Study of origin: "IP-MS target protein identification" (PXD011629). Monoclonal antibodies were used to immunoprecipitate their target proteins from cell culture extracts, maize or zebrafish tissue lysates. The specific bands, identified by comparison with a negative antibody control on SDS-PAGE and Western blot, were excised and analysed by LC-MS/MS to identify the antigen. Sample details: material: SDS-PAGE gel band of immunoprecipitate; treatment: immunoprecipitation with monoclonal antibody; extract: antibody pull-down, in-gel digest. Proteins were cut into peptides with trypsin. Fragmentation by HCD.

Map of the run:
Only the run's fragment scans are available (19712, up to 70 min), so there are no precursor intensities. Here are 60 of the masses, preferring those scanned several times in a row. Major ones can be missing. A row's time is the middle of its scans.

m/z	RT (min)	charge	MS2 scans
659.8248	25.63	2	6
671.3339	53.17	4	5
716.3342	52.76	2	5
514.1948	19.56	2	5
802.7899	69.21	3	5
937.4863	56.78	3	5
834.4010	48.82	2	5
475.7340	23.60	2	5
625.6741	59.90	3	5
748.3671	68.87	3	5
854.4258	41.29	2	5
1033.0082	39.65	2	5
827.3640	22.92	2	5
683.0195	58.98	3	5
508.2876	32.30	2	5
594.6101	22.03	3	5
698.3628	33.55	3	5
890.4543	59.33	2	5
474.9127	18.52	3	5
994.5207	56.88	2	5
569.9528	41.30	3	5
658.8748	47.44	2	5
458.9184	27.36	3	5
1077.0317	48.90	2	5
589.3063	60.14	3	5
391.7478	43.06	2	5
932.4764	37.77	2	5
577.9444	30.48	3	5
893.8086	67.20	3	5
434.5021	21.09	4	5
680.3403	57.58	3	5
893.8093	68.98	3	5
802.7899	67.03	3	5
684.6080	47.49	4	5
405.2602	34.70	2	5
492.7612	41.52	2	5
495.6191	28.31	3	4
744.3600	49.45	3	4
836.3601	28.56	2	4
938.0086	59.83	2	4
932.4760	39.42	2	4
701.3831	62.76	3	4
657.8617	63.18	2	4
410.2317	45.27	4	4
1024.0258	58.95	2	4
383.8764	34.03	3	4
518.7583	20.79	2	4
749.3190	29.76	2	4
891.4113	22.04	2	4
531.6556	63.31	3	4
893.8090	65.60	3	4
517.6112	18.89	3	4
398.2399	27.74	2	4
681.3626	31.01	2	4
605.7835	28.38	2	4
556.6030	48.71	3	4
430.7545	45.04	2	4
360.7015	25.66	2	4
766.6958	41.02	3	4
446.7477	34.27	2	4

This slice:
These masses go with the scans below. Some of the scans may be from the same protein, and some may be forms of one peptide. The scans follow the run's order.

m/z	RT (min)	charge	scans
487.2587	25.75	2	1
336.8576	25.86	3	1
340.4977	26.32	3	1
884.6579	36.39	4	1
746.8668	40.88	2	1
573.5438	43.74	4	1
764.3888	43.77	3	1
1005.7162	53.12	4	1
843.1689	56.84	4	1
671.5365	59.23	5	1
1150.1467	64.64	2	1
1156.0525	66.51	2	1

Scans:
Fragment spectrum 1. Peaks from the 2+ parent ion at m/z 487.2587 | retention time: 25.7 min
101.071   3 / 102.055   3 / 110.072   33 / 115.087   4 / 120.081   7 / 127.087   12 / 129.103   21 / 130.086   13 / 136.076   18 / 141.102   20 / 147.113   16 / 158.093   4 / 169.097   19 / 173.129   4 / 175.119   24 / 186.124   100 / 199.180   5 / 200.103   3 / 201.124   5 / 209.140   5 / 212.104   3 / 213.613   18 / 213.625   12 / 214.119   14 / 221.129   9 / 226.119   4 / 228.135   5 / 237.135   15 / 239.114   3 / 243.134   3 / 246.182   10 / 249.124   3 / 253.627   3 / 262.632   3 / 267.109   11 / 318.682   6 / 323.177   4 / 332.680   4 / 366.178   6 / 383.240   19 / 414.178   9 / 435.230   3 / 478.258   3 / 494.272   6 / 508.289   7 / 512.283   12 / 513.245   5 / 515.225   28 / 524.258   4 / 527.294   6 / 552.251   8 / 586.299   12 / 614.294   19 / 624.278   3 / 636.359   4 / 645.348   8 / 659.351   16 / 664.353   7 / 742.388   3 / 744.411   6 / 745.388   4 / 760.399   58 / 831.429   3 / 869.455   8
Proposed peptides: {"NVTFEHVK": "confident, 99%"}
From: ATP-dependent zinc metalloprotease YME1L1 (YME1L1, Q96TA2, Homo sapiens)
Peak labels: {"147.113": "y1 +K", "246.182": "y2 +V", "383.240": "y3 +H", "512.283": "y4 +E", "659.351": "y5 +F", "760.399": "y6 +T", "214.119": "b2 +NV", "129.103": "y1-18", "130.086": "y1-17", "494.272": "y4-18", "742.388": "y6-18", "186.124": "a2", "478.258": "precursor-18(2+)", "173.129": "VT-28 internal", "201.124": "VT internal", "209.140": "HV-28 internal", "221.129": "TF-28 internal", "237.135": "HV internal", "239.114": "EH-28 internal", "249.124": "TF internal", "267.109": "EH internal", "366.178": "EHV internal", "414.178": "FEH internal", "513.245": "FEHV internal", "515.225": "TFEH internal", "102.055": "immonium E", "110.072": "immonium H", "120.081": "immonium F"}

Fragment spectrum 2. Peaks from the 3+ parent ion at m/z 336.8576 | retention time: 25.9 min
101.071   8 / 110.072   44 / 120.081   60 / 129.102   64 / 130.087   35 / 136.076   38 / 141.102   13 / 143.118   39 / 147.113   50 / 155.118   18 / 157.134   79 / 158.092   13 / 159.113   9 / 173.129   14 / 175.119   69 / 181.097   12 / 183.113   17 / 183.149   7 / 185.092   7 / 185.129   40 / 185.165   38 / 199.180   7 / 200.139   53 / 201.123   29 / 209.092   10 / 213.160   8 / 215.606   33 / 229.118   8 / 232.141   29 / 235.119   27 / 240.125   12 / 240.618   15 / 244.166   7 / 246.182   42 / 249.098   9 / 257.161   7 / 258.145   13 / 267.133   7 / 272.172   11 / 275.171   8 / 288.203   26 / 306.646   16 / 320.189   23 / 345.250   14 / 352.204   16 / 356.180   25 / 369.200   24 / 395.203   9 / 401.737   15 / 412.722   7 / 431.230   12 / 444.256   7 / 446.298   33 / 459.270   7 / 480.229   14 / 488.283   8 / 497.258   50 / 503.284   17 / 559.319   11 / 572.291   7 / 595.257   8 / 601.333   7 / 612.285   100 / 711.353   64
Proposed peptides: {"IALVDQHGR": "confident, 99%"}
From: Malonate--CoA ligase ACSF3, mitochondrial (ACSF3, Q4G176, Homo sapiens)
Peak labels: {"175.119": "y1 +R", "232.141": "y2 +G", "369.200": "y3 +H", "497.258": "y4 +Q", "612.285": "y5 +D", "306.646": "y5(2+)", "711.353": "y6 +V", "356.180": "y6(2+)", "412.722": "y7(2+) +L", "185.129": "b2 +IA", "158.092": "y1-17", "480.229": "y4-17", "240.618": "y4-17(2+)", "595.257": "y5-17", "157.134": "a2", "101.071": "immonium Q", "110.072": "immonium H"}

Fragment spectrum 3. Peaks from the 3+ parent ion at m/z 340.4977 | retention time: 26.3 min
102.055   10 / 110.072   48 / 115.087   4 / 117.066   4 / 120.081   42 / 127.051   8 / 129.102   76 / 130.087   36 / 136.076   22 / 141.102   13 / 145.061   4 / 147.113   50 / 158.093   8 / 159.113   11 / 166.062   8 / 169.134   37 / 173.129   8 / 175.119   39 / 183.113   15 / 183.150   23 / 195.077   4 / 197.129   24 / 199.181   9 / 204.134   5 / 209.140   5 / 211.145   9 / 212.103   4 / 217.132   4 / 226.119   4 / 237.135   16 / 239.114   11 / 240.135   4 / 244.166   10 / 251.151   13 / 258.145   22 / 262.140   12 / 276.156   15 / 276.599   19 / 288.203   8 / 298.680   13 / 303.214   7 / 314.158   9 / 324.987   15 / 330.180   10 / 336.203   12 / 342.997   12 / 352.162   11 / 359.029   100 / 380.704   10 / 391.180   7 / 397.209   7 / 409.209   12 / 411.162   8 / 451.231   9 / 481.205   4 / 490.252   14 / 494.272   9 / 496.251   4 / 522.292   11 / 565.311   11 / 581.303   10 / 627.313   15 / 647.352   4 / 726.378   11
Proposed peptides: {"SGDTHLFDK": "confident, 99%"}
From: Phosphatidylinositol-3,5-bisphosphate 3-phosphatase MTMR14 (MTMR14, Q8NCE2, Homo sapiens)
Peak labels: {"147.113": "y1 +K", "262.140": "y2 +D", "409.209": "y3 +F", "522.292": "y4 +L", "330.180": "y5(2+) +H", "380.704": "y6(2+) +T", "145.061": "b2 +SG", "129.102": "y1-18", "130.087": "y1-17", "127.051": "b2-18", "117.066": "a2", "411.162": "GDTH internal", "110.072": "immonium H", "120.081": "immonium F"}

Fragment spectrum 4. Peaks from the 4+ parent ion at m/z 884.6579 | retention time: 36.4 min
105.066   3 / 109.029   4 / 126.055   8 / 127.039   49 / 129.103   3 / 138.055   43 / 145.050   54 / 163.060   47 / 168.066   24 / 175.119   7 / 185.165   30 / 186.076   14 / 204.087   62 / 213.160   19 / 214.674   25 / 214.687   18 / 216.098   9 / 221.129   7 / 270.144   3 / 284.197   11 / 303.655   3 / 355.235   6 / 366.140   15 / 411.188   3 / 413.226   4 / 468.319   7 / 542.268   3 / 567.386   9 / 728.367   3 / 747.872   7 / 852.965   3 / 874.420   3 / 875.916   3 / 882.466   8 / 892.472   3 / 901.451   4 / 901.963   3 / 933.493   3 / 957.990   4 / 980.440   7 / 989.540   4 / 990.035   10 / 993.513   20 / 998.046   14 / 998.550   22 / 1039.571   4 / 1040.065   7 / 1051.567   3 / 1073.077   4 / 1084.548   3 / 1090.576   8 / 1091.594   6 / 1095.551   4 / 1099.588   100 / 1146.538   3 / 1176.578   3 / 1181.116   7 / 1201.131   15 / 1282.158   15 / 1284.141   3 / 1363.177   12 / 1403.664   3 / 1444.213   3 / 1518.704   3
Proposed peptides: {"LVALAVIDEKN[+1540.5285]TSVEHTR": "fairly confident, 90%"}
From: Protein disulfide-isomerase TMX3 (TMX3, Q96JJ7, Homo sapiens)
Peak labels: {"175.119": "y1 +R", "413.226": "y3 +HT", "542.268": "y4 +E", "728.367": "y6 +SV", "213.160": "b2 +LV", "284.197": "b3 +A", "468.319": "b5 +LA", "567.386": "b6 +V", "185.165": "a2", "138.055": "HexNAc fragment", "168.066": "HexNAc-2H2O", "186.076": "HexNAc-H2O", "204.087": "HexNAc", "366.140": "HexHexNAc", "998.046": "Y0(2+)", "1099.588": "Y1(2+)", "1201.131": "Y2(2+)", "1282.158": "Y3(2+)", "1363.177": "Y4(2+)", "1444.213": "Y5(2+)", "216.098": "NT internal", "355.235": "VALA internal", "998.550": "Y0(2+) M+1"}

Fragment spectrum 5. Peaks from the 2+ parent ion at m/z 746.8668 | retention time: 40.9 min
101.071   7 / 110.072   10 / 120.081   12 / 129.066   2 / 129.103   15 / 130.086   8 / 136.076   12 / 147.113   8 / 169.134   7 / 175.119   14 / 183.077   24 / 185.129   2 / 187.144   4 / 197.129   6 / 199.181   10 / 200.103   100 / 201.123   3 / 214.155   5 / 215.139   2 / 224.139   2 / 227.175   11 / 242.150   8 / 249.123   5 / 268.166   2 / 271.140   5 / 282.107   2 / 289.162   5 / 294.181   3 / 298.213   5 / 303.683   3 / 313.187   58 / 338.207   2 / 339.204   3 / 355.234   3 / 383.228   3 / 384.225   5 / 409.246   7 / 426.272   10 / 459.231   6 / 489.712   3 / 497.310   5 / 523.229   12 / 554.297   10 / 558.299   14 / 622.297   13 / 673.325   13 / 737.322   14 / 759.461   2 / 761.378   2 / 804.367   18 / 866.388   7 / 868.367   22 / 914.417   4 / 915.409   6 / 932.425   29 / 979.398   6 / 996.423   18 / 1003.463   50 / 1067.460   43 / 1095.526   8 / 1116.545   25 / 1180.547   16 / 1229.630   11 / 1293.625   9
Proposed peptides: {"AQLLAQMDVSM[+15.9949]GGR": "confident, 99%"}
From: ATP-dependent zinc metalloprotease YME1L1 (YME1L1, Q96TA2, Homo sapiens)
Peak labels: {"175.119": "y1 +R", "289.162": "y3 +GG", "523.229": "y5 +SM[+15.9949]", "622.297": "y6 +V", "737.322": "y7 +D", "868.367": "y8 +M", "996.423": "y9 +Q", "1067.460": "y10 +A", "1180.547": "y11 +L", "1293.625": "y12 +L", "200.103": "b2 +AQ", "313.187": "b3 +L", "426.272": "b4 +L", "497.310": "b5 +A", "459.231": "y5-64", "558.299": "y6-64", "673.325": "y7-64", "804.367": "y8-64", "932.425": "y9-64", "979.398": "y9-17", "489.712": "y9-18(2+)", "1003.463": "y10-64", "1116.545": "y11-64", "1229.630": "y12-64", "183.077": "b2-17", "409.246": "b4-17", "185.129": "LA internal", "199.181": "LL-28 internal", "214.155": "QL-28 internal", "227.175": "LL internal", "242.150": "QL internal", "298.213": "LLA internal", "355.234": "QLL internal", "101.071": "immonium Q"}

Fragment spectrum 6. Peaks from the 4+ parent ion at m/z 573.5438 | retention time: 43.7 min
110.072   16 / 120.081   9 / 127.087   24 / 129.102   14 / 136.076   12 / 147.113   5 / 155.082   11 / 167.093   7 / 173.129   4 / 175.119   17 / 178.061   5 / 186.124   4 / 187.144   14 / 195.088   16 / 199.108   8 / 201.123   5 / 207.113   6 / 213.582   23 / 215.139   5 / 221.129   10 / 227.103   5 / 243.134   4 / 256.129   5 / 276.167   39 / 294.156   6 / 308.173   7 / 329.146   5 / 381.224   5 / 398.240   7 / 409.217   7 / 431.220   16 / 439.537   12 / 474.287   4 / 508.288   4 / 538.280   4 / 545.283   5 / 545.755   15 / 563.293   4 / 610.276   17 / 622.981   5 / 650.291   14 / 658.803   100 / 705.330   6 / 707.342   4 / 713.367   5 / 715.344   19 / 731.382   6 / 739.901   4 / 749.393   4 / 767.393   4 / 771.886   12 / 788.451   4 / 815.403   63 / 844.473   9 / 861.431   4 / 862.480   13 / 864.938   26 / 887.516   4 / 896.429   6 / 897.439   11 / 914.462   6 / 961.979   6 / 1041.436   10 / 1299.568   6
Proposed peptides: {"GPTLGHVSLLPENDRWNETR": "confident, 99%"}
From: ATP-dependent zinc metalloprotease YME1L1 (YME1L1, Q96TA2, Homo sapiens)
Peak labels: {"175.119": "y1 +R", "276.167": "y2 +T", "705.330": "y5 +WNE", "861.431": "y6 +R", "431.220": "y6(2+)", "545.755": "y8(2+) +ND", "610.276": "y9(2+) +E", "658.803": "y10(2+) +P", "439.537": "y10(3+)", "715.344": "y11(2+) +L", "771.886": "y12(2+) +L", "815.403": "y13(2+) +S", "864.938": "y14(2+) +V", "961.979": "y16(2+) +GH", "155.082": "b2 +GP", "256.129": "b3 +T", "563.293": "b6 +LGH", "749.393": "b8 +VS", "862.480": "b9 +L", "1299.568": "y10-17", "650.291": "y10-17(2+)", "545.283": "b6-18", "731.382": "b8-18", "844.473": "b9-18", "127.087": "a2", "167.093": "GH-28 internal", "173.129": "SL-28 internal", "187.144": "TL-28 internal", "195.088": "GH internal", "199.108": "PT internal", "201.123": "SL internal", "215.139": "TL internal", "227.103": "PE internal", "294.156": "GHV internal", "308.173": "LGH internal", "409.217": "TLGH internal", "110.072": "immonium H"}

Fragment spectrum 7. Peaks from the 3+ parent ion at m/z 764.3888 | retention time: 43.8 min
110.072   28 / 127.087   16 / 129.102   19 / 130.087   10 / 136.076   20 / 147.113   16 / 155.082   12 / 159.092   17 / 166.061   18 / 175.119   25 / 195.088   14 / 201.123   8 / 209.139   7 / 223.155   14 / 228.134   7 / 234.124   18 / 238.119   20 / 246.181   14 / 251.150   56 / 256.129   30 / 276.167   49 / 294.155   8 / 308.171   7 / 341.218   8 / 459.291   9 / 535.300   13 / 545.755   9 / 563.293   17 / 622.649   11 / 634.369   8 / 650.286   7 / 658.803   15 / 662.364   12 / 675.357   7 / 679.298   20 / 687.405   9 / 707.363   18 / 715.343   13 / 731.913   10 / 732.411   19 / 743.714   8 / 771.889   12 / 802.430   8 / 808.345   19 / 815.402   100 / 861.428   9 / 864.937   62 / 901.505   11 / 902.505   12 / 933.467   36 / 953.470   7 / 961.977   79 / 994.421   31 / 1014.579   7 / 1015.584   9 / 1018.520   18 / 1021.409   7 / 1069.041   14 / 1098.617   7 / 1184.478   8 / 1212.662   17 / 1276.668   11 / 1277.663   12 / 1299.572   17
Same neutral mass as scan 6, at another charge and at about the same time. Shared peaks include that scan's y6, y8(2+), y10(2+), y11(2+), y12(2+), y13(2+), y14(2+) and y16(2+).
Proposed peptides: {"GPTLGHVSLLPENDRWNETR": "confident, 99%"}
From: ATP-dependent zinc metalloprotease YME1L1 (YME1L1, Q96TA2, Homo sapiens)
Peak labels: {"175.119": "y1 +R", "276.167": "y2 +T", "861.428": "y6", "545.755": "y8(2+) +ND", "658.803": "y10(2+) +PE", "715.343": "y11(2+) +L", "771.889": "y12(2+) +L", "815.402": "y13(2+) +S", "864.937": "y14(2+) +V", "933.467": "y15(2+) +H", "961.977": "y16(2+) +G", "1018.520": "y17(2+) +L", "1069.041": "y18(2+) +T", "155.082": "b2 +GP", "256.129": "b3 +T", "563.293": "b6 +LGH", "662.364": "b7 +V", "1299.572": "y10-17", "650.286": "y10-17(2+)", "953.470": "y16-17(2+)", "238.119": "b3-18", "127.087": "a2", "228.134": "a3", "535.300": "a6", "634.369": "a7", "195.088": "GH internal", "201.123": "SL internal", "294.155": "GHV internal", "308.171": "LGH internal", "110.072": "immonium H", "159.092": "immonium W"}
Probable second peptide in the scan: LHNM[+15.9949]IVDLDNVVK, charge 2, m/z 763.41; its peaks: y1 147.113, y2 246.181, b2 251.150, y4 459.291, y6 687.405, y7 802.430, y8 901.505, y9 1014.579

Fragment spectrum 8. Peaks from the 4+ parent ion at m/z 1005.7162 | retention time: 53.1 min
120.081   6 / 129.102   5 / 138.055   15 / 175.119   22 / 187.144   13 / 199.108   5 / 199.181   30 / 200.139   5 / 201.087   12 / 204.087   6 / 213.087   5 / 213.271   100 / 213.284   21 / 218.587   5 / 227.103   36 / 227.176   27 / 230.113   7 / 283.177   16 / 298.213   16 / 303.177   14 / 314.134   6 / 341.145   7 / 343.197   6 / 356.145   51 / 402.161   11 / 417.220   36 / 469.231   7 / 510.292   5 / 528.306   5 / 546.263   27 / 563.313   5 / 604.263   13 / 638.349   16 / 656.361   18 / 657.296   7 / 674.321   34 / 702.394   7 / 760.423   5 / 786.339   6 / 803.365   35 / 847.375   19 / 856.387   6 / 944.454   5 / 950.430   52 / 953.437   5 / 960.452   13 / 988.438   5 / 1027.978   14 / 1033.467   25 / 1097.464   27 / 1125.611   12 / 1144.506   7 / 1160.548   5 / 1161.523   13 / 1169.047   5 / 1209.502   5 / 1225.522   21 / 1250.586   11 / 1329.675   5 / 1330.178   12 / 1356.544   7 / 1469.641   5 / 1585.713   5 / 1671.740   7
Proposed peptides: {"ILAETQPELGTWGDGKGEDELSPEEIQM[+15.9949]FEQENQR": "fairly confident, 90%"}
From: Syntaxin-18 (STX18, Q9P2W9, Homo sapiens)
Peak labels: {"175.119": "y1 +R", "303.177": "y2 +Q", "417.220": "y3 +N", "546.263": "y4 +E", "674.321": "y5 +Q", "803.365": "y6 +E", "950.430": "y7 +F", "1097.464": "y8 +M[+15.9949]", "1225.522": "y9 +Q", "847.375": "y13(2+)", "227.176": "b2 +IL", "298.213": "b3 +A", "528.306": "b5 +ET", "656.361": "b6 +Q", "657.296": "y5-17", "786.339": "y6-17", "1033.467": "y8-64", "1161.523": "y9-64", "604.263": "y9-18(2+)", "510.292": "b5-18", "638.349": "b6-18", "199.181": "a2", "199.108": "PE-28 internal", "201.087": "AE internal", "227.103": "PE internal", "230.113": "TQ internal", "314.134": "SPE internal", "356.145": "PEE internal", "469.231": "PEEI internal", "120.081": "immonium F"}

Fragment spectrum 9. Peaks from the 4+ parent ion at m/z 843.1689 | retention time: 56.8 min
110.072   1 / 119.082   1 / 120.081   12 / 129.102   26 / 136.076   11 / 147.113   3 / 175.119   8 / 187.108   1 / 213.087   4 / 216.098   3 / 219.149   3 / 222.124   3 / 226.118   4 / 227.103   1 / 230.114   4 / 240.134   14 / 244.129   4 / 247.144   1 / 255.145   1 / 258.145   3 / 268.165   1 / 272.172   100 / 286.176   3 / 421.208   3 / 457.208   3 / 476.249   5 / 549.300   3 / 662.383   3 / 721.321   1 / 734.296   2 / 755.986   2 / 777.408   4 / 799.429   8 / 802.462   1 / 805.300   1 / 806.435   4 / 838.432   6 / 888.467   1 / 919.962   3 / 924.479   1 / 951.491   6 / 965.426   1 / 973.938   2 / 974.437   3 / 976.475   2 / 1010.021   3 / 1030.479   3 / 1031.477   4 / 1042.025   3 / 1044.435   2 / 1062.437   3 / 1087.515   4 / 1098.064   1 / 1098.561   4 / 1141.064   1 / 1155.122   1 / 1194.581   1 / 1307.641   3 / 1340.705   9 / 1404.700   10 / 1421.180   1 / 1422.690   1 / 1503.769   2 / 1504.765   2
Proposed peptides: {"EKYDTDFYILDKYPLAVRPFYTM[+15.9949]PDPR": "fairly confident, 90%"}
From: Aspartate--tRNA ligase, cytoplasmic (DARS1, P14868, Homo sapiens)
Peak labels: {"175.119": "y1 +R", "272.172": "y2 +P", "838.432": "y14(2+)", "919.962": "y15(2+) +Y", "1098.064": "y18(2+) +LDK", "258.145": "b2 +EK", "421.208": "b3 +Y", "1062.437": "b8", "255.145": "y2-17", "806.435": "y14-64(2+)", "240.134": "b2-18", "734.296": "b6-18", "1044.435": "b8-18", "213.087": "PD internal", "244.129": "DK internal", "120.081": "immonium F", "136.076": "immonium Y", "1098.561": "y18(2+) M+1"}

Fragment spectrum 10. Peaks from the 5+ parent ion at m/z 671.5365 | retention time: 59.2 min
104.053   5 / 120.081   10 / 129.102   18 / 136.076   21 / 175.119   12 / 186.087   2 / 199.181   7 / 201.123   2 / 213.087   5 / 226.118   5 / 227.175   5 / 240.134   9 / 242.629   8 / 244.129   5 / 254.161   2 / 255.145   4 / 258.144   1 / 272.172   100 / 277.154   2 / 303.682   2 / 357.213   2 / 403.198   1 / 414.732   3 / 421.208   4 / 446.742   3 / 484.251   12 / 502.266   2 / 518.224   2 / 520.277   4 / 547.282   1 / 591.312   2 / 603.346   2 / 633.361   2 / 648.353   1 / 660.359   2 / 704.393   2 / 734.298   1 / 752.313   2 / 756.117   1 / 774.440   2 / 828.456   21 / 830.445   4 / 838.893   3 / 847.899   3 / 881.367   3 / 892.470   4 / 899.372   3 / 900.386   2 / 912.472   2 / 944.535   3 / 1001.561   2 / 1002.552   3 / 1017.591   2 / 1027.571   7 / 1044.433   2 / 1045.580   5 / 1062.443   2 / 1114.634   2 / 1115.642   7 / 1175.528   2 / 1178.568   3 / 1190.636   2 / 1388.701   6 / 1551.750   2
Relative to scan 9, this peptide measures about 16.00 Da lighter. The peaks in common include that scan's b2, b3, b8, y1 and y2. Moved by the same mass, divided by the ion's charge: that scan's y14(2+) to 830.445.
Proposed peptides: {"EKYDTDFYILDKYPLAVRPFYTMPDPR": "fairly confident, 90%"}
From: Aspartate--tRNA ligase, cytoplasmic (DARS1, P14868, Homo sapiens)
Peak labels: {"175.119": "y1 +R", "272.172": "y2 +P", "484.251": "y4 +PD", "242.629": "y4(2+)", "830.445": "y14(2+)", "258.144": "b2 +EK", "421.208": "b3 +Y", "752.313": "b6 +DTD", "899.372": "b7 +F", "1062.443": "b8 +Y", "1175.528": "b9 +I", "847.899": "b13(2+)", "254.161": "y2-18", "255.145": "y2-17", "240.134": "b2-18", "403.198": "b3-18", "518.224": "b4-18", "734.298": "b6-18", "881.367": "b7-18", "1044.433": "b8-18", "838.893": "b13-18(2+)", "199.181": "IL-28 internal", "213.087": "PD internal", "227.175": "IL internal", "244.129": "DK internal", "277.154": "YI internal", "357.213": "LDK internal", "520.277": "LDKY internal", "104.053": "immonium M", "120.081": "immonium F", "136.076": "immonium Y"}

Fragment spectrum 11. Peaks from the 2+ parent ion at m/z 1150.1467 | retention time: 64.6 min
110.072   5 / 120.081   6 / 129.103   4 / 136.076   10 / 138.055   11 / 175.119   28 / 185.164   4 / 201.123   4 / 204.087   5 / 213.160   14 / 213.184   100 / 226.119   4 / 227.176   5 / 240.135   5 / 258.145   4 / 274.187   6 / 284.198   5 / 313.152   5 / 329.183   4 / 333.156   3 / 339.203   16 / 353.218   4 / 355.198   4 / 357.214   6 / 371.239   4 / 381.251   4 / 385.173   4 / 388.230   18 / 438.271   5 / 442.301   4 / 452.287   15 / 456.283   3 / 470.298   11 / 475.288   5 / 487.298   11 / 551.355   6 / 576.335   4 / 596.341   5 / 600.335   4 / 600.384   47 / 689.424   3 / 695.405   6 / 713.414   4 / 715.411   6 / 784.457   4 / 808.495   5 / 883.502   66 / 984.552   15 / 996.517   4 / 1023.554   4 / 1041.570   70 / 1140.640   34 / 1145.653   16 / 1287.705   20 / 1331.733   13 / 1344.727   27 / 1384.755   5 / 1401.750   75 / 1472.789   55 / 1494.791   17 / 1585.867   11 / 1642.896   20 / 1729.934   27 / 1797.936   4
Proposed peptides: no reliable match

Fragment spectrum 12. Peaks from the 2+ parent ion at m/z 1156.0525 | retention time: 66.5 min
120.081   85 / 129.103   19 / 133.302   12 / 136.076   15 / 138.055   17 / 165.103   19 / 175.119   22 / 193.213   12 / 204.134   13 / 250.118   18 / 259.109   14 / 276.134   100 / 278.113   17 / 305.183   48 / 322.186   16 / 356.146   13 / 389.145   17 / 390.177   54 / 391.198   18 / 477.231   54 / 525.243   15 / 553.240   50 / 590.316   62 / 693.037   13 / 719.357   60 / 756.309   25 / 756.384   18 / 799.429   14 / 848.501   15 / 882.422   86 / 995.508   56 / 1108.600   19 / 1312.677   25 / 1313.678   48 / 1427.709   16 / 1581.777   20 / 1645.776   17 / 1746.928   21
Proposed peptides: {"FQNYLAM[+15.9949]DGFLLYELGDTGK": "confident, 99%"}
From: Protein disulfide-isomerase TMX3 (TMX3, Q96JJ7, Homo sapiens)
Peak labels: {"204.134": "y2 +GK", "305.183": "y3 +T", "477.231": "y5 +GD", "590.316": "y6 +L", "719.357": "y7 +E", "882.422": "y8 +Y", "995.508": "y9 +L", "1108.600": "y10 +L", "1312.677": "y12 +GF", "1427.709": "y13 +D", "1645.776": "y15 +AM[+15.9949]", "276.134": "b2 +FQ", "390.177": "b3 +N", "553.240": "b4 +Y", "129.103": "y1-18", "1581.777": "y15-64", "259.109": "b2-17", "525.243": "a4", "250.118": "NY-28 internal", "278.113": "NY internal", "391.198": "NYL internal", "120.081": "immonium F", "136.076": "immonium Y"}

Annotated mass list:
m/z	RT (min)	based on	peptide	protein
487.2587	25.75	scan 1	NVTFEHVK	YME1L1
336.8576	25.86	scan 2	IALVDQHGR	ACSF3
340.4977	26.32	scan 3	SGDTHLFDK	MTMR14
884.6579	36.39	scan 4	LVALAVIDEKN[+1540.5285]TSVEHTR	TMX3
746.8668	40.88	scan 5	AQLLAQMDVSM[+15.9949]GGR	YME1L1
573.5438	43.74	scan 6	GPTLGHVSLLPENDRWNETR	YME1L1
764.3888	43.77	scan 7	GPTLGHVSLLPENDRWNETR	YME1L1
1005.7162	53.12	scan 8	ILAETQPELGTWGDGKGEDELSPEEIQM[+15.9949]FEQENQR	STX18
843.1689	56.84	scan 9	EKYDTDFYILDKYPLAVRPFYTM[+15.9949]PDPR	DARS1
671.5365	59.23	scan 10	EKYDTDFYILDKYPLAVRPFYTMPDPR	DARS1
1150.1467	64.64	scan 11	unknown	-
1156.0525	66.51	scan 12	FQNYLAM[+15.9949]DGFLLYELGDTGK	TMX3

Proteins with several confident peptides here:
- Scans 1, 5, 6 and 7: 3 peptides of ATP-dependent zinc metalloprotease YME1L1 (YME1L1, Q96TA2, Homo sapiens). These scans cover residues 335-342 and 625-658 of its 773 residues.
- Scans 4 and 12: 2 peptides of Protein disulfide-isomerase TMX3 (TMX3, Q96JJ7, Homo sapiens). These scans cover residues 228-265 of its 454 residues.